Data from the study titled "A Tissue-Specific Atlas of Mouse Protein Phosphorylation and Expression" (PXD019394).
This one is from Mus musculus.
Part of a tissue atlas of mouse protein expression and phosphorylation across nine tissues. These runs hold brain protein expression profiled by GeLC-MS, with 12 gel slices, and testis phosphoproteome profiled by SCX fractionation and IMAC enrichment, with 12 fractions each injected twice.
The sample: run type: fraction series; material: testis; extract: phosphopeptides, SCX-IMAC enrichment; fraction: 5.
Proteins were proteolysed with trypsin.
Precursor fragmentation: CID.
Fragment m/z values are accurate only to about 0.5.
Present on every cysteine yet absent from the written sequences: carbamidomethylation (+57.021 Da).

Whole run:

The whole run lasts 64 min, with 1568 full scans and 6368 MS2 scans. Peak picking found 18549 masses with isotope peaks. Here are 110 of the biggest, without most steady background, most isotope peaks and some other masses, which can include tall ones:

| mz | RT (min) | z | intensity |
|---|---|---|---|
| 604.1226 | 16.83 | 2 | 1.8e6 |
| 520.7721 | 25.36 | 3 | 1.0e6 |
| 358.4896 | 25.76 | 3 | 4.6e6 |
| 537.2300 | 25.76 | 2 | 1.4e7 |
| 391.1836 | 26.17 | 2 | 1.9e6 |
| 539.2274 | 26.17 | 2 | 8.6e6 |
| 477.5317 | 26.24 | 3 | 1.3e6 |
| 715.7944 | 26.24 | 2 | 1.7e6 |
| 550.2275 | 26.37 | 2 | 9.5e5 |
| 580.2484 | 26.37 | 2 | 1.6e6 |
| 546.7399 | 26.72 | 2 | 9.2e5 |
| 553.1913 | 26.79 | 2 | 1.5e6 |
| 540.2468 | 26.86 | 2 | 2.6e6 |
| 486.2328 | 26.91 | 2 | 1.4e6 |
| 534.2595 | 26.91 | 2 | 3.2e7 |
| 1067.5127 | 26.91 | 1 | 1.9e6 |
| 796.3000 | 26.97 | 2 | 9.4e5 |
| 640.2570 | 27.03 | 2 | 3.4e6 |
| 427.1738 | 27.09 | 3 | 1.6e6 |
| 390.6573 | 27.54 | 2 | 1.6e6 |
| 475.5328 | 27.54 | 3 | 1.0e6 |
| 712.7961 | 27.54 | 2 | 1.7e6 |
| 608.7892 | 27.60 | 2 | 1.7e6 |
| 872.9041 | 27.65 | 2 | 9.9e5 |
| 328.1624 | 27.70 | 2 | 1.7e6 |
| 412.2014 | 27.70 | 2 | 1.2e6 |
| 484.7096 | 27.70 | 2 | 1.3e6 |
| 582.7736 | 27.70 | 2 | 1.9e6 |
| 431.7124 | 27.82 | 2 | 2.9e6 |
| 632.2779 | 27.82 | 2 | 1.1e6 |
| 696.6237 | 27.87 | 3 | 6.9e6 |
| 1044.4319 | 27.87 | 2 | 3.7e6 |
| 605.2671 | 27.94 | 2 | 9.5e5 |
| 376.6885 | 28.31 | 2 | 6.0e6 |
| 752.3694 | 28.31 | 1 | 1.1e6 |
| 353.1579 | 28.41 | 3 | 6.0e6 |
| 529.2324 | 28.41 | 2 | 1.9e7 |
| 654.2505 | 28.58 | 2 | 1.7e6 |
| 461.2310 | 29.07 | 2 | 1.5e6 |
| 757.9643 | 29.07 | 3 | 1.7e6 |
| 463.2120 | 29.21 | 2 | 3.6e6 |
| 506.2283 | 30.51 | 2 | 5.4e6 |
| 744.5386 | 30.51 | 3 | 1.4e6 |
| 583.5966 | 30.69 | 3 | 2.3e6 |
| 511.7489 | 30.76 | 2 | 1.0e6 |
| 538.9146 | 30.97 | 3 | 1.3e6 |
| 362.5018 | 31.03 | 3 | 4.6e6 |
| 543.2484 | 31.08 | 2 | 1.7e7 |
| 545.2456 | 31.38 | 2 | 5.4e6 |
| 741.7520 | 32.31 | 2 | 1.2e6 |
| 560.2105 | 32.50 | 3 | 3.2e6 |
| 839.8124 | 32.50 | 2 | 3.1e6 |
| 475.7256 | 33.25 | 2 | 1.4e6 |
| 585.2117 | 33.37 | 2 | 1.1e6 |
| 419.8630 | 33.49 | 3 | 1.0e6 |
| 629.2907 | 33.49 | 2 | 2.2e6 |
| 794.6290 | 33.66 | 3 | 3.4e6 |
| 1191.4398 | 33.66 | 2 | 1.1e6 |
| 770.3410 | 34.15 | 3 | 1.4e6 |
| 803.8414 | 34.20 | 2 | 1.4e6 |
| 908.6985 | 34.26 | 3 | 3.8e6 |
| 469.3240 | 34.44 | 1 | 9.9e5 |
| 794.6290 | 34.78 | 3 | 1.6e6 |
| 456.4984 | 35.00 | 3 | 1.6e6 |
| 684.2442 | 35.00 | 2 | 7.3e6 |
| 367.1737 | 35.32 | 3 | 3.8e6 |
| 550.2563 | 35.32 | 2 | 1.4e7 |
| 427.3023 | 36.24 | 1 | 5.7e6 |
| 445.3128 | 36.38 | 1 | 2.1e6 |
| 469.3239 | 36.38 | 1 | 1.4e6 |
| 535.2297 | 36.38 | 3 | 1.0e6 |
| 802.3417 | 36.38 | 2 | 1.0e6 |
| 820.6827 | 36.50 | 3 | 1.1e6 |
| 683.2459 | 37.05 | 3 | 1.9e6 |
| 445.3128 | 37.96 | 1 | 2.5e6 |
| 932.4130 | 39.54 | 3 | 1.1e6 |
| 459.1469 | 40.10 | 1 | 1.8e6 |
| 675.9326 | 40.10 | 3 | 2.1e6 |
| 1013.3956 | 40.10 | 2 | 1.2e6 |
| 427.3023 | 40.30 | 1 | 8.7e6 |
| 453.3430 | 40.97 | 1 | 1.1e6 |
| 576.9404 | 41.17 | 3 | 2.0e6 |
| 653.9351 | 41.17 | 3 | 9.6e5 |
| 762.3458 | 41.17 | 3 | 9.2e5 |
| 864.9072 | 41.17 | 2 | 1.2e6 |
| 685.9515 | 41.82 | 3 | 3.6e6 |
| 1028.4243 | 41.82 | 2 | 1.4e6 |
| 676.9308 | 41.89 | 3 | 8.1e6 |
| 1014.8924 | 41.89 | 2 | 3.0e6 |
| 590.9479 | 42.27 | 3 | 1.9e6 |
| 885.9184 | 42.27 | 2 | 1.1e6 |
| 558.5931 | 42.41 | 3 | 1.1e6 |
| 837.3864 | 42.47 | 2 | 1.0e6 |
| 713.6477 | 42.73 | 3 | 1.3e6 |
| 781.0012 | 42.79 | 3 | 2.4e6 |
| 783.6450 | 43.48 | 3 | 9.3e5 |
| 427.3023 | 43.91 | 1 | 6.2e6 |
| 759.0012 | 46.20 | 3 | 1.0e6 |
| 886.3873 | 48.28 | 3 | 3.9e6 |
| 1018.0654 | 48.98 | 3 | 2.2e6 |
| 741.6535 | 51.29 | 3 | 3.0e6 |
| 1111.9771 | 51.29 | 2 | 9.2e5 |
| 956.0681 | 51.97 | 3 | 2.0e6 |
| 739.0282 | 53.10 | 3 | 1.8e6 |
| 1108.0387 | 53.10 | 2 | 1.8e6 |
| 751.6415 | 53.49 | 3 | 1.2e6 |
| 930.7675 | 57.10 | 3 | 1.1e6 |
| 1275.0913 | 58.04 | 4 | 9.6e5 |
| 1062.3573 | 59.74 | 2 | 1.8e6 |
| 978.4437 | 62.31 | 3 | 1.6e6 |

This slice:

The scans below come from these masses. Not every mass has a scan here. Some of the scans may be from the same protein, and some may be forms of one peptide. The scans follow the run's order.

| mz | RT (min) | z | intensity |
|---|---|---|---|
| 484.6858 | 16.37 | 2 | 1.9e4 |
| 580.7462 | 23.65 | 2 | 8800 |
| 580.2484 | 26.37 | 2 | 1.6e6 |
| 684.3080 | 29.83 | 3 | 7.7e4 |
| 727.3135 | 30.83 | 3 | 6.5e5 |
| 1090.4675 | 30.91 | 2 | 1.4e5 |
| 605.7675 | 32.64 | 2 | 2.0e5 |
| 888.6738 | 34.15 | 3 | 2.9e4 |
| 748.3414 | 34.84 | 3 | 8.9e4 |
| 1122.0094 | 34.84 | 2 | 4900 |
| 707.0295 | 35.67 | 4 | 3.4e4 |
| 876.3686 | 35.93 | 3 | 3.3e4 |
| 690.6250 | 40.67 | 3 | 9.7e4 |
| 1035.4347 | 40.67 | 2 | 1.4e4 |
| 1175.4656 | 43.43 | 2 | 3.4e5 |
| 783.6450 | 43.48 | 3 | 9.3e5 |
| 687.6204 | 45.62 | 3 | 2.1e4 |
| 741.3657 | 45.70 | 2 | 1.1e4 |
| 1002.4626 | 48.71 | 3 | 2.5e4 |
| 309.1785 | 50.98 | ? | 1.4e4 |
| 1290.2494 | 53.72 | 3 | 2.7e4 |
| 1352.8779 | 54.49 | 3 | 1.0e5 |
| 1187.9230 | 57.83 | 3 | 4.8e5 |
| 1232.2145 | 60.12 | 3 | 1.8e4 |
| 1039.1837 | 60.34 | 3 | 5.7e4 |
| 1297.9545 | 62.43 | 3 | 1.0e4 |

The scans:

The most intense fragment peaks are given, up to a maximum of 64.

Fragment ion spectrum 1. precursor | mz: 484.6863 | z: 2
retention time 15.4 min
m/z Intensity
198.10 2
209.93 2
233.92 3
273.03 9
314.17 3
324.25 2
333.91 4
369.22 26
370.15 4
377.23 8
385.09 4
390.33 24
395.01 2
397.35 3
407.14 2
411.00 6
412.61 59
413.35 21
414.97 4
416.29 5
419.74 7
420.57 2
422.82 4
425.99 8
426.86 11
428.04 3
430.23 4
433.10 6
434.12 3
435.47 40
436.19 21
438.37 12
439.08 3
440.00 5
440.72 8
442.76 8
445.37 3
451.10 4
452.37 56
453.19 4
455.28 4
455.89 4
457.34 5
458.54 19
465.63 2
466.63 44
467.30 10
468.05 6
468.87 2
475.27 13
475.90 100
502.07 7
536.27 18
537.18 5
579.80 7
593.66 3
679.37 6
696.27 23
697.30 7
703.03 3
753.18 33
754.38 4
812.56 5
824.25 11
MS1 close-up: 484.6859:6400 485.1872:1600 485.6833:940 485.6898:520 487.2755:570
Labelled peaks:
- 369.22: y3+ +PPR
- 536.27: y4+ +S[+79.9663]
- 753.18: y6+ +GC
- 824.25: y7+ +A
- 412.61: y7++
- 273.03: b4+
- 433.10: b5+ +C
- 438.37: y4-H3PO4+
- 198.10: b3-H2O+
- 502.07: b6-H3PO4+
- 696.27: y5+ or b8-H3PO4+
- 435.47: prec-H3PO4++
- 475.90: prec-H2O++
- 370.15: y3+ iso1
- 537.18: y4+ iso1
ID: GSAGCS[+79.9663]PPR (99%)
From: Polymerase (RNA) I polypeptide D (Polr1d, Q9D1M1)

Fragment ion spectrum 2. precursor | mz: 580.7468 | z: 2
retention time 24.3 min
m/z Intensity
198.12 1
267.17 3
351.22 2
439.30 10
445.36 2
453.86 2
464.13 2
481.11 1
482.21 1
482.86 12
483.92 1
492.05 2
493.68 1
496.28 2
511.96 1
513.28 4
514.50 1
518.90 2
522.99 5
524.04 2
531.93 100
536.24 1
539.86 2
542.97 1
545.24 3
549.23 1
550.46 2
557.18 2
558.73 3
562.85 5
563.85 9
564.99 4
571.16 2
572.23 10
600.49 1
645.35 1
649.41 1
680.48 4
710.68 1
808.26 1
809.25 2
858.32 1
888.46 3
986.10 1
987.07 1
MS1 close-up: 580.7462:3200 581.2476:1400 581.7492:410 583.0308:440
Labelled peaks:
- 513.28: y4+
- 680.48: y5+ +S[+79.9663]
- 545.24: y8++ +NS[+79.9663]K
- 439.30: y7-H3PO4++
- 888.46: b8-H3PO4+
- 531.93: prec-H3PO4++
ID: ANS[+79.9663]KS[+79.9663]PLQR (99%)
From: CBY1-interacting BAR domain-containing protein 1 (Cibar1, Q8BP22)

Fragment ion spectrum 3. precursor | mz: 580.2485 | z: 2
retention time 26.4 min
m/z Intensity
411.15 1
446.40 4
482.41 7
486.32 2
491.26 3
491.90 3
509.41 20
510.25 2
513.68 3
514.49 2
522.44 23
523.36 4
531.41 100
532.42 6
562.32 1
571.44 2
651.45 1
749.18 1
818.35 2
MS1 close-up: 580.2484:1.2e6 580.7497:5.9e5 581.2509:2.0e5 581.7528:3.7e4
Labelled peaks:
- 411.15: y3+ +S[+79.9663]PK
- 446.40: y7++
- 651.45: b6-H3PO4+
- 818.35: b7-H3PO4+
- 531.41: prec-H3PO4++
- 571.44: prec-H2O++
ID: TS[+79.9663]PNRLS[+79.9663]PK (65%); or T[+79.9663]SPNRLS[+79.9663]PK (20%)
Positional isomers that this scan does not fully resolve.
From: Zinc phosphodiesterase ELAC protein 2 (Elac2, Q80Y81)

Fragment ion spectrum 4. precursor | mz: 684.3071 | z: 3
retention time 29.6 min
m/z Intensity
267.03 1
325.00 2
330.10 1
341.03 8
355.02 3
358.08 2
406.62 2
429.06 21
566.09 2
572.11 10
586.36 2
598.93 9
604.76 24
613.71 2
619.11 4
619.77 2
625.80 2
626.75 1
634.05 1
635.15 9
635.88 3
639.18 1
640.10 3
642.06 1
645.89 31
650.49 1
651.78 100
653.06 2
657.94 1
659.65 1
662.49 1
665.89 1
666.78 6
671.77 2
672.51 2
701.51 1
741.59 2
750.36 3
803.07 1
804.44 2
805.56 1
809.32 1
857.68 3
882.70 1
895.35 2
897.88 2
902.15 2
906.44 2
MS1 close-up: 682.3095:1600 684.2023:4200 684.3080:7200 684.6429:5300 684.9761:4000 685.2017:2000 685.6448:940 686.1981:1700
Labelled peaks:
- 666.78: y11++
- 750.36: y12++ +S[+79.9663]
- 906.44: y15++ +PSQ
- 604.76: y15+++
- 572.11: b10-H3PO4++ or y15-H3PO4+++
- 651.78: prec-H3PO4+++
ID: [-17.0265]-QQPSQS[+79.9663]PRTS[+79.9663]PNRLSPK (50%); or [-17.0265]-QQPSQS[+79.9663]PRTSPNRLS[+79.9663]PK (20%); or [-17.0265]-QQPSQSPRTS[+79.9663]PNRLS[+79.9663]PK (5%); or [-17.0265]-QQPSQS[+79.9663]PRT[+79.9663]SPNRLSPK (5%)
Positional isomers that this scan does not fully resolve.
From: Zinc phosphodiesterase ELAC protein 2 (Elac2, Q80Y81), if the peptide is right

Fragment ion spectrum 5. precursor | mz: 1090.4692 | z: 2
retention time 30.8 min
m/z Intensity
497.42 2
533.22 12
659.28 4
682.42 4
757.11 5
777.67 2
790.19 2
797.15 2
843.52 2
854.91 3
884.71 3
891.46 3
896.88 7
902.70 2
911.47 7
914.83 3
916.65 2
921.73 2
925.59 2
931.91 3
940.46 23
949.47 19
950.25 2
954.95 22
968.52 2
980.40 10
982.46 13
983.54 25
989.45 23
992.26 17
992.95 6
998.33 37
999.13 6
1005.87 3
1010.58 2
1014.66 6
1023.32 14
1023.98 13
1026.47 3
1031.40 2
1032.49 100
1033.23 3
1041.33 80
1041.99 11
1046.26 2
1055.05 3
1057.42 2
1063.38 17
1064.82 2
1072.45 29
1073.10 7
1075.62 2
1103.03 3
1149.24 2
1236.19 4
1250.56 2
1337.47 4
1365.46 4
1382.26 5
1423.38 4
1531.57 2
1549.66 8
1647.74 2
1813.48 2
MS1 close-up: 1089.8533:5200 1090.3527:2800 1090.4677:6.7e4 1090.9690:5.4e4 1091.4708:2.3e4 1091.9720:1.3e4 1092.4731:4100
Labelled peaks:
- 533.22: y5+
- 757.11: y7+ +GS[+79.9663]
- 982.46: y9+ +PK
- 1149.24: y10+ +S[+79.9663]
- 1337.47: y12+ +TS
- 854.91: y16++
- 954.95: y18++ +SL
- 1031.40: b11+
- 1647.74: b16+
- 659.28: y7-H3PO4+
- 949.47: y19-H3PO4++
- 989.45: y19-H2O++
- 1549.66: b16-H3PO4+
- 998.33: y19++ or y20-H3PO4++
- 1041.33: prec-H3PO4++
ID: SPSSLSANVTSS[+79.9663]PKGS[+79.9663]PSSSR (95%)
From: Ubiquitin carboxyl-terminal hydrolase 32 (Usp32, F8VPZ3)

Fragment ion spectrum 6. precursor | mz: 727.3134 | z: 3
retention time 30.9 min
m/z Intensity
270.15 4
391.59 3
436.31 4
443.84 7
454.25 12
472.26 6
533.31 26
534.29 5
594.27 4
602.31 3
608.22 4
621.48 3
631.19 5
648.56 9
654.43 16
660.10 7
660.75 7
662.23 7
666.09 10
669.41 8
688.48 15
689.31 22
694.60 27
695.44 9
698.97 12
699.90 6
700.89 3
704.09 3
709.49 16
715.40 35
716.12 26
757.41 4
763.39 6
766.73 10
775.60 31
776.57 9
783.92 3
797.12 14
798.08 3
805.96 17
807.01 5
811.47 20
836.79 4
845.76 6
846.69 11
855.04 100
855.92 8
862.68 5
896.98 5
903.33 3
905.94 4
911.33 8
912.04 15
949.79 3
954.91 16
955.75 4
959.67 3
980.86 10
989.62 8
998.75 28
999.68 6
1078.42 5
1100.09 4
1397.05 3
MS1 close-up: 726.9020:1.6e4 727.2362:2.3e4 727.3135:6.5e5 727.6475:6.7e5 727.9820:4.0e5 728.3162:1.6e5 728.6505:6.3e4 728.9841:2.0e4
Same neutral mass as scan 5, at another charge and at about the same time. Recurring here: that scan's y5+, y7+ and y16++.
Labelled peaks:
- 436.31: y4+
- 533.31: y5+ +P
- 757.41: y7+ +GS[+79.9663]
- 669.41: y12++
- 811.47: y15++ +ANV
- 855.04: y16++ +S
- 998.75: y19++ +SSL
- 472.26: b5+
- 648.56: b13++
- 766.73: y14-H2O++
- 805.96: y16-H3PO4++
- 862.68: y17-H3PO4++
- 905.94: y18-H3PO4++
- 454.25: b5-H2O+
- 775.60: b16-H3PO4++ or y14++
- 954.91: y18++ or b20-H3PO4++
- 694.60: prec-H3PO4+++
- 534.29: y5+ iso1
ID: SPSSLSANVTSS[+79.9663]PKGS[+79.9663]PSSSR (60%); or SPSSLSANVTS[+79.9663]SPKGS[+79.9663]PSSSR (15%); or SPSSLSANVT[+79.9663]SSPKGS[+79.9663]PSSSR (10%)
Positional isomers that this scan does not fully resolve.
From: Ubiquitin carboxyl-terminal hydrolase 32 (Usp32, F8VPZ3)

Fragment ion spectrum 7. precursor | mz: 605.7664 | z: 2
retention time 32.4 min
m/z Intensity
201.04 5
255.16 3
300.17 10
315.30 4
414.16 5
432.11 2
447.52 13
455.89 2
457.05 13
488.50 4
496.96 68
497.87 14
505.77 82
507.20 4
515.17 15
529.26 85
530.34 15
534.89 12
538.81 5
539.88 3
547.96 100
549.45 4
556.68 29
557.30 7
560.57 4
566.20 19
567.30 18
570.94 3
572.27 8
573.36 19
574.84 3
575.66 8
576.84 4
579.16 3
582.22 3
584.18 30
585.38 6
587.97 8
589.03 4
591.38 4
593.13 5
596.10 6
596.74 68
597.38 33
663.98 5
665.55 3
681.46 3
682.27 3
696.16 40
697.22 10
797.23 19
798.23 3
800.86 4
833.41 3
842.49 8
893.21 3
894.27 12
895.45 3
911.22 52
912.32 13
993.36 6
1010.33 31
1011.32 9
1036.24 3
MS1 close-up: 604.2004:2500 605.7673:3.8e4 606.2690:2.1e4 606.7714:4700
Labelled peaks:
- 432.11: y3+ +PCR
- 529.26: y4+ +P
- 696.16: y5+ +S[+79.9663]
- 797.23: y6+ +T
- 911.22: y7+ +N
- 1010.33: y8+ +V
- 505.77: y8++
- 201.04: b2+ +SI
- 300.17: b3+ +V
- 515.17: b5+ +NT
- 1036.24: b9+
- 893.21: y7-H2O+
- 894.27: y7-NH3+
- 993.36: y8-NH3+
- 584.18: b6-H3PO4+
- 556.68: prec-H3PO4++
- 596.74: prec-H2O++
- 530.34: y4+ iso1
- 585.38: b6-H3PO4+ iso1
- 697.22: y5+ iso1
- 798.23: y6+ iso1
- 895.45: y7-NH3+ iso1
- 1011.32: y8+ iso1
ID: SIVNTS[+79.9663]PPCR (99%)
From: RNA-binding protein 33 (Rbm33, Q9CXK9)

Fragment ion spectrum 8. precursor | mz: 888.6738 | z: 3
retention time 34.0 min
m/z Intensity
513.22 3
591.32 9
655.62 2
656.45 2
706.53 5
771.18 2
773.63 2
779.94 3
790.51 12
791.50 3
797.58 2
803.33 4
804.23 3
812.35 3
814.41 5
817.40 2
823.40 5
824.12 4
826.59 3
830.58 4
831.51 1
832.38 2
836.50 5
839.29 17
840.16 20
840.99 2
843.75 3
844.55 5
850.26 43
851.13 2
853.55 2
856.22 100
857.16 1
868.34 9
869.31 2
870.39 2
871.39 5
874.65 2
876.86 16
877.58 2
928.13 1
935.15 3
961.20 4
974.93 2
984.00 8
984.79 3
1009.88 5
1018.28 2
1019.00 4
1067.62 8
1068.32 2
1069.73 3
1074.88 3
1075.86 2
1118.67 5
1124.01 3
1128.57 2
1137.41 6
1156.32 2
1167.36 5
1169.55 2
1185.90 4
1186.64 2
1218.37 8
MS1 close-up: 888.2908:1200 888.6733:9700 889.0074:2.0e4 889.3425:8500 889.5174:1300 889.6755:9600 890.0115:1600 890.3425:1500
Labelled peaks:
- 868.34: y7+
- 591.32: y10++ +GKQ
- 814.41: y14++
- 984.00: y17++ +GS[+79.9663]D
- 1067.62: y18++ +S[+79.9663]
- 1124.01: y19++ +L
- 1128.57: b21++
- 1185.90: b22++ +D
- 1074.88: y19-H3PO4++
- 513.22: b6-H2O+
- 850.26: b17-H3PO4++ or y7-H2O+
- 856.22: prec-H3PO4+++
- 869.31: y7+ iso1
ID: ASATSLS[+79.9663]GS[+79.9663]DSETEGKQPCSDDFK (60%); or ASATS[+79.9663]LSGS[+79.9663]DSETEGKQPCSDDFK (10%); or ASATSLS[+79.9663]GSDS[+79.9663]ETEGKQPCSDDFK (5%)
Positional isomers that this scan does not fully resolve.
From: Cap-specific mRNA (nucleoside-2'-O-)-methyltransferase 1 (Cmtr1, Q9DBC3), if the peptide is right

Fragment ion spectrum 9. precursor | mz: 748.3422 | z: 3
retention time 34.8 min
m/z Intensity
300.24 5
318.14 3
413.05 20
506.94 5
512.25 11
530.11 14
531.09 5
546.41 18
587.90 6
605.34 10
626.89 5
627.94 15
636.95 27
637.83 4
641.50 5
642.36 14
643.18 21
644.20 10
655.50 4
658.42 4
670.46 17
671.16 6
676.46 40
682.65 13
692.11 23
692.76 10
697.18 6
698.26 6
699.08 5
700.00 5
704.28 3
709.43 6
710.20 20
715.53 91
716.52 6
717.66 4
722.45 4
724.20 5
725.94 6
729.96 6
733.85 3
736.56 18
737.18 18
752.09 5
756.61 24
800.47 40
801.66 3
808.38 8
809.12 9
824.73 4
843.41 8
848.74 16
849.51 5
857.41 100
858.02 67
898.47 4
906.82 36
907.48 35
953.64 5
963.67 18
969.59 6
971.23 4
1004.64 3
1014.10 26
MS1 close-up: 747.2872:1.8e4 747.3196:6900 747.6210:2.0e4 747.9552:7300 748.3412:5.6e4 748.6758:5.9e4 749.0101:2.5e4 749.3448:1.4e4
Labelled peaks:
- 643.18: y5+
- 636.95: y10++
- 857.41: y14++
- 906.82: y15++ +V
- 963.67: y16++ +L
- 1014.10: y17++ +T
- 676.46: y17+++
- 318.14: b3+ +SET
- 530.11: b5+ +LV
- 843.41: b8+ +NAQ
- 710.20: b13++
- 587.90: y10-H3PO4++
- 627.94: y10-H2O++
- 808.38: y14-H3PO4++
- 512.25: b5-H2O+
- 413.05: b4-H2O+ or y6++
- 546.41: y4+ or y9++
- 800.47: y13++ or b15-H3PO4++
- 531.09: b5+ iso1
ID: SETLVNAQQT[+79.9663]PLGT[+79.9663]PKENR (99%)
From: Paralemmin-1 (Palm, Q9Z0P4)

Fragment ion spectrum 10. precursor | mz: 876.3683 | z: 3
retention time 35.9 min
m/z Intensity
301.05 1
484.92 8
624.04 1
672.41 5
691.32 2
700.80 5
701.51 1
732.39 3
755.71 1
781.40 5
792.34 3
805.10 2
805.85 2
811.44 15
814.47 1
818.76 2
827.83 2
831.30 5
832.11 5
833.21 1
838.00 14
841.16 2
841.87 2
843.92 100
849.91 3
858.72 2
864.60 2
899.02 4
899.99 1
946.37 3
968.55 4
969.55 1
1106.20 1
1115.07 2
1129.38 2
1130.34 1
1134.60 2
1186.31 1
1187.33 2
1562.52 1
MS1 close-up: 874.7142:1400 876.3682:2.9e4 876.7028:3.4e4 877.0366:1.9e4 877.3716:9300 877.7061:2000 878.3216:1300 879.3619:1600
Labelled peaks:
- 968.55: y10+
- 484.92: y10++
- 672.41: y13++ +PPT[+79.9663]
- 700.80: y14++ +G
- 1134.60: y22++
- 838.00: y24+++ +DE
- 732.39: b6+
- 831.30: b7+ +V
- 946.37: b8+ +D
- 792.34: y17-H3PO4++
- 849.91: y18-H3PO4++
- 1129.38: b11-H3PO4+
- 781.40: b15-H3PO4++
- 1115.07: b22-H3PO4++
- 843.92: prec-H3PO4+++
- 969.55: y10+ iso1
- 1130.34: b11-H3PO4+ iso1
ID: DDERSEVDGGS[+79.9663]GPPT[+79.9663]PGPTTTLGPK (90%)
From: Snf2-related CREBBP activator protein (Srcap, A0A087WQ44)

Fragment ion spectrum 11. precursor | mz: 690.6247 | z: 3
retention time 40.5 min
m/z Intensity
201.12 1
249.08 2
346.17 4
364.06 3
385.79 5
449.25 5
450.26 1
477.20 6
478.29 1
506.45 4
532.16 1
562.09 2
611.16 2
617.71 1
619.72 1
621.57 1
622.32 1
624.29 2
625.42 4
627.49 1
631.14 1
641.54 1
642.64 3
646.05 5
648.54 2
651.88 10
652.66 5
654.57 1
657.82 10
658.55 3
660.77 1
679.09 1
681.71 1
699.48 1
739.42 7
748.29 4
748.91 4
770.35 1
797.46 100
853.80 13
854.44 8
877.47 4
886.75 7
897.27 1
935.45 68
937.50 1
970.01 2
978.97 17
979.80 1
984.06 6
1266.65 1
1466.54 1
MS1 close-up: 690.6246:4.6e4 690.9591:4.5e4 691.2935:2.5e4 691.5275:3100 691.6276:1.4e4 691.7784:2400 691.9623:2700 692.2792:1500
Labelled peaks:
- 506.45: y4+
- 797.46: y13++
- 853.80: y14++ +I
- 935.45: y15++ +Y
- 978.97: y16++ +S
- 364.06: b3+ +ISY
- 477.20: b4+ +I
- 748.29: y13-H3PO4++
- 886.75: y15-H3PO4++
- 970.01: y16-H2O++
- 346.17: b3-H2O+
- 1466.54: b13-H3PO4+
- 449.25: a4+
- 657.82: prec-H3PO4+++
- 478.29: b4+ iso1
ID: ISYIPDEEVSS[+79.9663]PS[+79.9663]PPHR (85%); or ISYIPDEEVS[+79.9663]SPS[+79.9663]PPHR (10%)
Positional isomers that this scan does not fully resolve.
From: Insulin-like growth factor 2 mRNA-binding protein 2 (Igf2bp2, Q5SF07)

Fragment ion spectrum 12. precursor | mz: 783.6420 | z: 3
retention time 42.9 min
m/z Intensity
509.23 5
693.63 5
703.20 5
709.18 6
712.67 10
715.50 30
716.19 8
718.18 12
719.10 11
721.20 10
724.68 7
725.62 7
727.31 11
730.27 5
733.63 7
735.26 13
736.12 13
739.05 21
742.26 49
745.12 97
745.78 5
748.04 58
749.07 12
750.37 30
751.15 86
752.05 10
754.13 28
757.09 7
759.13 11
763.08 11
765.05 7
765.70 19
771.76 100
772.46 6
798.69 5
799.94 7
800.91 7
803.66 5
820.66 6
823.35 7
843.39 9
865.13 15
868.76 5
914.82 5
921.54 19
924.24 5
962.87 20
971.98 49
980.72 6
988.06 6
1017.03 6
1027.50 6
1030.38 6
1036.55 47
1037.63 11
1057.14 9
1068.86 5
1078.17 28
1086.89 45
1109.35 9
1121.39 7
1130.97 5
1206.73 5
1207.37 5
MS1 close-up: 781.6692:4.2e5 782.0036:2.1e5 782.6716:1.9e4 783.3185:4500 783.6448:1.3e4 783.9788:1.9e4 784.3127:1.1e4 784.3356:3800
Labelled peaks:
- 735.26: b6+
- 765.70: b12++
- 865.13: b14++ +AK
- 921.54: b15++ +L
- 971.98: b16++ +T
- 1036.55: b17++ +E
- 1086.89: b18++ +T
- 754.13: b19+++ +S
- 759.13: y14-H3PO4++
- 716.19: b12-H3PO4++
- 962.87: b16-H2O++
- 1078.17: b18-H2O++
- 751.15: prec-H3PO4+++
ID: FSHSYLS[+79.9663]DS[+79.9663]DTEAKLTETSA (30%); or FSHSYLS[+79.9663]DSDT[+79.9663]EAKLTETSA (25%); or FSHSYLSDS[+79.9663]DT[+79.9663]EAKLTETSA (20%)
Positional isomers that this scan does not fully resolve.
From: Unconventional myosin-XVIIIa (Myo18a, Q9JMH9), if the peptide is right

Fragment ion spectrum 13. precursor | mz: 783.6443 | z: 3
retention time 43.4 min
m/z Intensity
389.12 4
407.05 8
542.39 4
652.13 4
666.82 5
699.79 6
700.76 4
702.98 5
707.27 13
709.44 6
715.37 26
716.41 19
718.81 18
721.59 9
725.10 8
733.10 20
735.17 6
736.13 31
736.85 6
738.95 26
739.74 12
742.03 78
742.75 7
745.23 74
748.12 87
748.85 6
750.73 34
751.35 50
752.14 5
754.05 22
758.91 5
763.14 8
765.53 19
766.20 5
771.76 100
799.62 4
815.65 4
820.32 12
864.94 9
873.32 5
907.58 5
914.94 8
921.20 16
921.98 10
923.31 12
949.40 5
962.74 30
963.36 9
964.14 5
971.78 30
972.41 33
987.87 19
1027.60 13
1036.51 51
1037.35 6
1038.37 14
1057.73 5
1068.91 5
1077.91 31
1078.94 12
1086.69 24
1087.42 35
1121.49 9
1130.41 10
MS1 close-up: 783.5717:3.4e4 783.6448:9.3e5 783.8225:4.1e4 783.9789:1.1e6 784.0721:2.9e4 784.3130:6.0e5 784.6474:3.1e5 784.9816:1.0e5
Labelled peaks:
- 407.05: y4+
- 820.32: y8+
- 949.40: y9+ +E
- 666.82: y12++ +S[+79.9663]DT
- 765.53: b12++
- 921.20: b15++ +AKL
- 971.78: b16++ +T
- 1036.51: b17++ +E
- 1087.42: b18++ +T
- 725.10: b18+++
- 1130.41: b19++ +S
- 754.05: b19+++
- 389.12: y4-H2O+
- 715.37: y13-H2O++
- 758.91: y14-H3PO4++
- 652.13: b11-H3PO4++
- 923.31: b16-H3PO4++
- 987.87: b17-H3PO4++
- 1027.60: b17-H2O++
- 1038.37: b18-H3PO4++
- 1077.91: b18-H2O++
- 1121.49: b19-H2O++
- 707.27: a6+
- 751.35: prec-H3PO4+++
ID: FSHSYLS[+79.9663]DS[+79.9663]DTEAKLTETSA (25%); or FSHS[+79.9663]YLSDS[+79.9663]DTEAKLTETSA (20%); or FS[+79.9663]HSYLSDS[+79.9663]DTEAKLTETSA (15%); or FSHS[+79.9663]YLS[+79.9663]DSDTEAKLTETSA (10%)
Positional isomers that this scan does not fully resolve.
From: Unconventional myosin-XVIIIa (Myo18a, Q9JMH9), if the peptide is right

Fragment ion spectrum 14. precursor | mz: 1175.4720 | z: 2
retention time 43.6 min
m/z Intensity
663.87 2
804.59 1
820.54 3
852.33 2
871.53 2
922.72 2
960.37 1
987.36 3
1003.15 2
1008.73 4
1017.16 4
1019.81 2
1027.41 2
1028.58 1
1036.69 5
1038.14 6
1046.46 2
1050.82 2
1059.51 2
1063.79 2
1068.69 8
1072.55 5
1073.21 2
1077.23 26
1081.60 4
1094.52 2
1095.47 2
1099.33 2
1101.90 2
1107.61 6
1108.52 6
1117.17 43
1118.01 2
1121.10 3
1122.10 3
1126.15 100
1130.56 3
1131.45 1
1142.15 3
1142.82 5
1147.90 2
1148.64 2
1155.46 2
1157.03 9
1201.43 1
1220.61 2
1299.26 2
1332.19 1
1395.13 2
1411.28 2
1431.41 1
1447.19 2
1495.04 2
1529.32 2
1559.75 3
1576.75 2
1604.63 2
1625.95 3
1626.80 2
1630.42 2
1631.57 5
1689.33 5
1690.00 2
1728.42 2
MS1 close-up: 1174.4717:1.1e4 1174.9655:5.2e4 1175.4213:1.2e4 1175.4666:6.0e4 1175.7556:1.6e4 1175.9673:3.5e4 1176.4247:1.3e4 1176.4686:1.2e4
Labelled peaks:
- 820.54: y8+
- 1299.26: b10+
- 1148.64: y11-NH3+
- 1201.43: b10-H3PO4+
- 1038.14: b18-H3PO4++
- 1081.60: b19-H3PO4++
- 1126.15: prec-H3PO4++
ID: FSHS[+79.9663]YLSDS[+79.9663]DTEAKLTETSA at M+1 (30%); or FSHSYLS[+79.9663]DS[+79.9663]DTEAKLTETSA at M+1 (25%); or FS[+79.9663]HSYLSDS[+79.9663]DTEAKLTETSA at M+1 (15%); or FSHSY[+79.9663]LSDS[+79.9663]DTEAKLTETSA at M+1 (5%)
Positional isomers that this scan does not fully resolve.
From: Unconventional myosin-XVIIIa (Myo18a, Q9JMH9), if the peptide is right

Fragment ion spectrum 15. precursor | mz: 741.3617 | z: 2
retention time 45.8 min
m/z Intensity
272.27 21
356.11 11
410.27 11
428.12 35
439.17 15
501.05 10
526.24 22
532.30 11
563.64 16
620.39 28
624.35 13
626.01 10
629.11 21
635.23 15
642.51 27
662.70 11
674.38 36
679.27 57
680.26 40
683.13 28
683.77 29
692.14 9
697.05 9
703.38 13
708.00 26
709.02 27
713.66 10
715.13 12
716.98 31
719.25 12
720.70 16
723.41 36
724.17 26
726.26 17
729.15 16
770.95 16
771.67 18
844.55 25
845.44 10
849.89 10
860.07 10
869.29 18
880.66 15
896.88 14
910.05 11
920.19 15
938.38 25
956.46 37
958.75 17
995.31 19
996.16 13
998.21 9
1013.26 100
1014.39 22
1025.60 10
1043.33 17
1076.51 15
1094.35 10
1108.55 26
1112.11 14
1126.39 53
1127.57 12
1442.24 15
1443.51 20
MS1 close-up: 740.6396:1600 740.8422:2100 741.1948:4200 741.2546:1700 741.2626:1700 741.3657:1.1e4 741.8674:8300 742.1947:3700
Labelled peaks:
- 272.27: y2+ +PR
- 439.17: y3+ +S[+79.9663]
- 869.29: y7+
- 1013.26: y9+ +GS
- 1126.39: y10+ +L
- 620.39: y11++ +I
- 356.11: b3+ +ELI
- 1043.33: b10+
- 428.12: y4-H3PO4+
- 995.31: y9-H2O+
- 1025.60: b10-H2O+
- 526.24: b5+ or y4+
- 938.38: b9-H2O+ or y8-H2O+
- 956.46: y8+ or b9+
- 996.16: y9-H2O+ iso1
- 1014.39: y9+ iso1
- 1127.57: y10+ iso1
ID: ELILGSETLSS[+79.9663]PR (85%)
From: Adrenocortical dysplasia protein (Acd, Q5EE38)

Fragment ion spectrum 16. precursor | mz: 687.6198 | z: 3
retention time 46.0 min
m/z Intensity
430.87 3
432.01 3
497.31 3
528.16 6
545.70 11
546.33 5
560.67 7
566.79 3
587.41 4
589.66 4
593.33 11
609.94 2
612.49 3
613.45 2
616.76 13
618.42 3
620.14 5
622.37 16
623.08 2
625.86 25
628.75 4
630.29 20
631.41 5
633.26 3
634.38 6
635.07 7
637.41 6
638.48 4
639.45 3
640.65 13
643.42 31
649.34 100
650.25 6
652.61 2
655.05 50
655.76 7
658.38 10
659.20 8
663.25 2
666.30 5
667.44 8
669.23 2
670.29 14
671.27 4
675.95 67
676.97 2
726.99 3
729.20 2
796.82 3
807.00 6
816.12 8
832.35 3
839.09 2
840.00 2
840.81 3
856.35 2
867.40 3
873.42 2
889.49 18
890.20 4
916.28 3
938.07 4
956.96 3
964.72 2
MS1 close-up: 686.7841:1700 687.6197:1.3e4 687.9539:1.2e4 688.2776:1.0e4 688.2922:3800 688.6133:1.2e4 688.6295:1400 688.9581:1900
Labelled peaks: nothing assigned
ID: unassigned

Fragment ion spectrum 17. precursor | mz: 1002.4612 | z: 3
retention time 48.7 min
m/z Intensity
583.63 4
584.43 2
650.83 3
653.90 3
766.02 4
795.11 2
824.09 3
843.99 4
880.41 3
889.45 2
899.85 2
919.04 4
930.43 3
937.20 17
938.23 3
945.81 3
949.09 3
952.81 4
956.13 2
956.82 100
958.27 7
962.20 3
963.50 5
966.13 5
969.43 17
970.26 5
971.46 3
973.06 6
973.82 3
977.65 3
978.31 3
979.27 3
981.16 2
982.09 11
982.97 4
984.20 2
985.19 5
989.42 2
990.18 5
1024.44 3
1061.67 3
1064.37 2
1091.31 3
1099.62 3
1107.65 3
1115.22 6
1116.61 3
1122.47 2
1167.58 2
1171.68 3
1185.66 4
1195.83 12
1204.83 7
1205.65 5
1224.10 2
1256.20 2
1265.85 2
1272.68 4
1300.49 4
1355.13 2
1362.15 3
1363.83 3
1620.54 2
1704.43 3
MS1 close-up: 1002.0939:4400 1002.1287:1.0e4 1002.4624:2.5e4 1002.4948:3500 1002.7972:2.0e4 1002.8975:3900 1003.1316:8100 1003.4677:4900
Labelled peaks:
- 1300.49: y14+
- 973.06: b9+
- 1115.22: b11+ +AA
- 1704.43: b17+
- 937.20: b19++ +PA
ID: EGCPLSEAEAADQSATSPAASDSAAAVEALK at M+1 (70%)
From: Protein kintoun (Dnaaf2, Q8BPI1), if the peptide is right

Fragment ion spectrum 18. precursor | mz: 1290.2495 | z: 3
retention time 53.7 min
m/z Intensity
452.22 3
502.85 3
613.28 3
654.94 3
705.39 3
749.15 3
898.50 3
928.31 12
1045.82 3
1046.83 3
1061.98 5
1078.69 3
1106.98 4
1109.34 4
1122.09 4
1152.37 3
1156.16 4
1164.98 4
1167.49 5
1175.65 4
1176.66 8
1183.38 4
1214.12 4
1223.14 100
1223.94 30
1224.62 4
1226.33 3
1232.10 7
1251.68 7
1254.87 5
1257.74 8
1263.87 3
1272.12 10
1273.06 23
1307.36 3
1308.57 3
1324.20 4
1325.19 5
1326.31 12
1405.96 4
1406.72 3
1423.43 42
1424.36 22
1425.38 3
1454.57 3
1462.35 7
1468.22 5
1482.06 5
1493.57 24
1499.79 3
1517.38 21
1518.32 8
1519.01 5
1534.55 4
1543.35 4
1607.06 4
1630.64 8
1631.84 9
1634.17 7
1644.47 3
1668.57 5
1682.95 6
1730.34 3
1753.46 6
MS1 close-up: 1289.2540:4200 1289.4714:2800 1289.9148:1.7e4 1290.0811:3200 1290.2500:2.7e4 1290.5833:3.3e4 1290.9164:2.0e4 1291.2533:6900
Labelled peaks:
- 1517.38: y15+
- 1630.64: y16+ +L
- 1045.82: y20++
- 1223.14: y23++ +PEQ
- 1273.06: y24++ +V
- 1493.57: y28++
- 1607.06: y30++ +EV
- 654.94: b6+
- 1423.43: b13+
- 1224.62: b22++
- 1307.36: b12-NH3+
- 1175.65: b22-H3PO4++
- 1462.35: b27-H3PO4++
- 1257.74: prec-H3PO4+++
- 1424.36: b13+ iso1
- 1518.32: y15+ iso1
ID: DGSS[+79.9663]VEEVKAELVPEQEEAMLPVEESEAAGDGVETK at M+1 (50%); or DGS[+79.9663]SVEEVKAELVPEQEEAMLPVEESEAAGDGVETK at M+1 (35%)
Positional isomers that this scan does not fully resolve.
From: Nuclear autoantigenic sperm protein (Nasp, Q99MD9)

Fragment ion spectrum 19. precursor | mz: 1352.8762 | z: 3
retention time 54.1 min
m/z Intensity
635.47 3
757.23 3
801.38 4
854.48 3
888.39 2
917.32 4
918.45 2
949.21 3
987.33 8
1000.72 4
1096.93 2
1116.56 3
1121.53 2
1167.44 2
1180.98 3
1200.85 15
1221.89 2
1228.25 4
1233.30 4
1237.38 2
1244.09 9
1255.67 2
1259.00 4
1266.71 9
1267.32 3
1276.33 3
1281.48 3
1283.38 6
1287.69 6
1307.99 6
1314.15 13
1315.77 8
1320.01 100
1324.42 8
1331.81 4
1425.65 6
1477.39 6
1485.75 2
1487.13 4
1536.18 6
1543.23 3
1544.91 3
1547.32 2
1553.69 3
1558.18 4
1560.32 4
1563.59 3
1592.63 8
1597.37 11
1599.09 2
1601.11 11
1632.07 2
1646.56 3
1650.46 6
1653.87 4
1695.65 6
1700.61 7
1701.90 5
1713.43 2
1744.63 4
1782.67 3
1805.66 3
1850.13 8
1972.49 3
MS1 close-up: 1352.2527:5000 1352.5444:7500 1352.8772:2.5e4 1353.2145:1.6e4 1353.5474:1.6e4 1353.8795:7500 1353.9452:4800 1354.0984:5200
Labelled peaks: nothing assigned
ID: no reliable match

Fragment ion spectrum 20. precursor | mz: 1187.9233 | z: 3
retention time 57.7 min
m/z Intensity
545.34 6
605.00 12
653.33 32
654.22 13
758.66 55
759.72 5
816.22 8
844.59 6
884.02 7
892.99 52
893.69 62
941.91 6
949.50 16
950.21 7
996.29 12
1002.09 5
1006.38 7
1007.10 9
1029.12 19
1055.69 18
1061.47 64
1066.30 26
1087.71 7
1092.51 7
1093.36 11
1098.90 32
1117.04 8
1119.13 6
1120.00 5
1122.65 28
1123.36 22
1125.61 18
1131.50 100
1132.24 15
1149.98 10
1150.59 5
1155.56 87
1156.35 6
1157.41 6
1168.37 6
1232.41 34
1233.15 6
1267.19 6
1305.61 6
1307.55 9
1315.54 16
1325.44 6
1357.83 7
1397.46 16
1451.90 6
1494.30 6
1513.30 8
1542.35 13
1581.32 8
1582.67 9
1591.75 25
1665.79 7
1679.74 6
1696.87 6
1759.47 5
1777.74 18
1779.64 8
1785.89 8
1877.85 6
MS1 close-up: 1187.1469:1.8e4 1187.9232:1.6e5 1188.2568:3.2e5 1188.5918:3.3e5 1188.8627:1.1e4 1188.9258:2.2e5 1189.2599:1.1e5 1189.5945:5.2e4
Labelled peaks:
- 545.34: y5+
- 605.00: y11++
- 1305.61: y12+ +P
- 653.33: y12++
- 758.66: y14++ +PL
- 844.59: y16++ +GD
- 892.99: y17++ +P
- 1006.38: y19++ +LL
- 1119.13: y21++ +PE
- 1232.41: y23++ +PE
- 1315.54: y24++ +S[+79.9663]
- 1029.12: y28+++
- 1591.75: y29++ +P
- 1061.47: y29+++
- 1131.50: y31+++ +PL
- 1325.44: b12+
- 1777.74: b16+
- 884.02: y17-H2O++
- 1542.35: y29-H3PO4++
- 1307.55: b12-H2O+
- 1679.74: b16-H3PO4+
- 949.50: y18++ or y26+++
- 1098.90: y30+++ or y31-H3PO4+++
- 1582.67: y29-H2O++ or y29-NH3++
- 1155.56: prec-H3PO4+++
ID: GIPLPT[+79.9663]GDTS[+79.9663]PEPELLPGDPLPPPKEVINGNIK (65%); or GIPLPTGDT[+79.9663]S[+79.9663]PEPELLPGDPLPPPKEVINGNIK (30%)
Positional isomers that this scan does not fully resolve.
From: Eukaryotic translation initiation factor 3 subunit G (Eif3g, Q9Z1D1)

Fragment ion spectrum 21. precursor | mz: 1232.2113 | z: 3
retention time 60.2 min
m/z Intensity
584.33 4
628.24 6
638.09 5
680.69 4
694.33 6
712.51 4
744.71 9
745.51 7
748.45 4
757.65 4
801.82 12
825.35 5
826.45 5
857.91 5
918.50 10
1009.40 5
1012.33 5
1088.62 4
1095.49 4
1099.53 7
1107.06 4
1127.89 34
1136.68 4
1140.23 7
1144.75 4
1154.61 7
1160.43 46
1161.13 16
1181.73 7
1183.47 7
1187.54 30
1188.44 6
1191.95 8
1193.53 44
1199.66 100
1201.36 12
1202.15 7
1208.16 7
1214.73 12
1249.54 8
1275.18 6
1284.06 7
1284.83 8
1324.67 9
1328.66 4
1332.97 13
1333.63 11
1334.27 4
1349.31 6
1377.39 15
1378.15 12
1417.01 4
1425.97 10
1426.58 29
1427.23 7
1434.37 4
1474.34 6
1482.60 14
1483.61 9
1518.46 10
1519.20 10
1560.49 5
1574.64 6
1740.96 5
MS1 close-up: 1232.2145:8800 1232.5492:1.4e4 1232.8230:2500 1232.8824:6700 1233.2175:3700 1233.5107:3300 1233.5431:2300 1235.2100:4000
Labelled peaks:
- 748.45: y6+
- 918.50: y8+ +GL
- 1088.62: y10+ +GL
- 694.33: y13++ +LGE
- 1136.68: y21++
- 1201.36: y22++ +E
- 1249.54: y23++ +P
- 1332.97: y24++ +S[+79.9663]
- 1426.58: y26++ +GE
- 1518.46: y28++ +AL
- 1160.43: y32+++
- 1574.64: b30++
- 1284.06: y24-H3PO4++
- 1377.39: y26-H3PO4++
- 825.35: b8-H2O+
- 826.45: b8-NH3+
- 1127.89: y31+++ or y32-H3PO4+++
- 1324.67: b13-H3PO4+ or y24-NH3++
- 1482.60: y27++ or b29-H3PO4++
- 1199.66: prec-H3PO4+++
ID: NTPSMQALGES[+79.9663]PESS[+79.9663]SSELLTLGEGLGLDSNREK at M+1 (30%); or NTPSMQALGES[+79.9663]PES[+79.9663]SSSELLTLGEGLGLDSNREK at M+1 (25%); or NTPSMQALGES[+79.9663]PESSS[+79.9663]SELLTLGEGLGLDSNREK at M+1 (10%); or NTPSMQALGES[+79.9663]PESSSS[+79.9663]ELLTLGEGLGLDSNREK at M+1 (10%)
Positional isomers that this scan does not fully resolve.
From: Histone-lysine N-methyltransferase 2A (Kmt2a, P55200), if the peptide is right

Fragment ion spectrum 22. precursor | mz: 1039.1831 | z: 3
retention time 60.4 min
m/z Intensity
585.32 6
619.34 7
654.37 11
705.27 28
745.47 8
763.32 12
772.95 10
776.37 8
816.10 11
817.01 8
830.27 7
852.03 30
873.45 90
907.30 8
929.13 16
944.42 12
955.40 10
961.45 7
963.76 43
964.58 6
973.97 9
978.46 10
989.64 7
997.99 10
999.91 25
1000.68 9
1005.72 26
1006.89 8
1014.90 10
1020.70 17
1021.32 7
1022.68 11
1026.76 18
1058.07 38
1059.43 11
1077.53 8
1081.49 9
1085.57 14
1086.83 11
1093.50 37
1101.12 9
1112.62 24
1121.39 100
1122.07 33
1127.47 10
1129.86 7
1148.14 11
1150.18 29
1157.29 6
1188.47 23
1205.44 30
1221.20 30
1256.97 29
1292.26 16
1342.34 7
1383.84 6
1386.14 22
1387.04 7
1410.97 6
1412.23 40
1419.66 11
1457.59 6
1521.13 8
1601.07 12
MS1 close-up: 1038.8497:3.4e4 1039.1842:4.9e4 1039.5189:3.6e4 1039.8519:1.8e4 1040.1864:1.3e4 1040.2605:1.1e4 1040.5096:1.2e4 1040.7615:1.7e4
Labelled peaks:
- 705.27: y7+
- 776.37: y8+ +A
- 873.45: y9+ +P
- 944.42: y10+ +A
- 1059.43: y11+ +D
- 1188.47: y12+ +E
- 772.95: y15++ +DKI
- 852.03: y17++ +SA
- 1022.68: y20++ +ELV
- 1058.07: y21++ +A
- 1093.50: y22++ +A
- 1150.18: y23++ +I
- 1221.20: y25++ +AA
- 1256.97: y26++ +A
- 1292.26: y27++ +A
- 1386.14: y29++ +ST
- 1086.83: b22++
- 1122.07: b23++ +A
- 1077.53: b22-H2O++
ID: [+43.0058]-ATESTAAAAIAAELVSADKIEDAPAPSTSADK (40%)
From: Nuclear autoantigenic sperm protein (Nasp, Q99MD9), if the peptide is right

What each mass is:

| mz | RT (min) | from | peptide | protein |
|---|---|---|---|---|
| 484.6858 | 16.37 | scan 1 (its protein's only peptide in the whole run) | GSAGCS[+79.9663]PPR | Polr1d (rests on one peptide) |
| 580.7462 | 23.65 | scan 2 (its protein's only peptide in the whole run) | ANS[+79.9663]KS[+79.9663]PLQR | Cibar1 (rests on one peptide) |
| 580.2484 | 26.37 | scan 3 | TS[+79.9663]PNRLS[+79.9663]PK (site uncertain) | Elac2 |
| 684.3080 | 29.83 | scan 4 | [-17.0265]-QQPSQS[+79.9663]PRTS[+79.9663]PNRLSPK (uncertain) | Elac2, if the peptide is right |
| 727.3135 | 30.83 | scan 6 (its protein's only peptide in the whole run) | SPSSLSANVTSS[+79.9663]PKGS[+79.9663]PSSSR (site uncertain) | Usp32 (rests on one peptide) |
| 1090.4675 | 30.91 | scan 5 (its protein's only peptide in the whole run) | SPSSLSANVTSS[+79.9663]PKGS[+79.9663]PSSSR | Usp32 (rests on one peptide) |
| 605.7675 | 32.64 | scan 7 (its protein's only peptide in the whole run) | SIVNTS[+79.9663]PPCR | Rbm33 (rests on one peptide) |
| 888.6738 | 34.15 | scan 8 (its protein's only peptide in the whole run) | ASATSLS[+79.9663]GS[+79.9663]DSETEGKQPCSDDFK (uncertain) | Cmtr1, if the peptide is right (rests on one peptide) |
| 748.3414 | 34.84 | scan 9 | SETLVNAQQT[+79.9663]PLGT[+79.9663]PKENR | Palm |
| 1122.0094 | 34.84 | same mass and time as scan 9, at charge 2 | SETLVNAQQT[+79.9663]PLGT[+79.9663]PKENR | Palm |
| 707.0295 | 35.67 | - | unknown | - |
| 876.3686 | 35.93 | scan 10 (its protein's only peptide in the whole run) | DDERSEVDGGS[+79.9663]GPPT[+79.9663]PGPTTTLGPK | Srcap (rests on one peptide) |
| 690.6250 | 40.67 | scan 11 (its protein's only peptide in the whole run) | ISYIPDEEVSS[+79.9663]PS[+79.9663]PPHR (site uncertain) | Igf2bp2 (rests on one peptide) |
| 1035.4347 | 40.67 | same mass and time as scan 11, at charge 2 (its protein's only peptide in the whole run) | ISYIPDEEVSS[+79.9663]PS[+79.9663]PPHR (site uncertain) | Igf2bp2 (rests on one peptide) |
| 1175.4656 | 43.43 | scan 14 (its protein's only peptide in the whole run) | FSHS[+79.9663]YLSDS[+79.9663]DTEAKLTETSA at M+1 (only a guess) | Myo18a, if the peptide is right (rests on one peptide) |
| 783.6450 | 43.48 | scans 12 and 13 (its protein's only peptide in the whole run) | FSHSYLS[+79.9663]DS[+79.9663]DTEAKLTETSA (only a guess) | Myo18a, if the peptide is right (rests on one peptide) |
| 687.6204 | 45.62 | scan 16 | unknown | - |
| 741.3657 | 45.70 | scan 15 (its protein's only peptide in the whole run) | ELILGSETLSS[+79.9663]PR | Acd (rests on one peptide) |
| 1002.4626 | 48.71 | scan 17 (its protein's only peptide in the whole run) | EGCPLSEAEAADQSATSPAASDSAAAVEALK at M+1 (uncertain) | Dnaaf2, if the peptide is right (rests on one peptide) |
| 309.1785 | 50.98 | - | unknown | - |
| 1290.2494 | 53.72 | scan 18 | DGSS[+79.9663]VEEVKAELVPEQEEAMLPVEESEAAGDGVETK at M+1 (site uncertain) | Nasp |
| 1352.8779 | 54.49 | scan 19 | unknown | - |
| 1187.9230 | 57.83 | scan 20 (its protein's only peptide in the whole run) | GIPLPT[+79.9663]GDTS[+79.9663]PEPELLPGDPLPPPKEVINGNIK (site uncertain) | Eif3g (rests on one peptide) |
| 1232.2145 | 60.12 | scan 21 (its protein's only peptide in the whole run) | NTPSMQALGES[+79.9663]PESS[+79.9663]SSELLTLGEGLGLDSNREK at M+1 (only a guess) | Kmt2a, if the peptide is right (rests on one peptide) |
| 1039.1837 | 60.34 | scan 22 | [+43.0058]-ATESTAAAAIAAELVSADKIEDAPAPSTSADK (only a guess) | Nasp, if the peptide is right |
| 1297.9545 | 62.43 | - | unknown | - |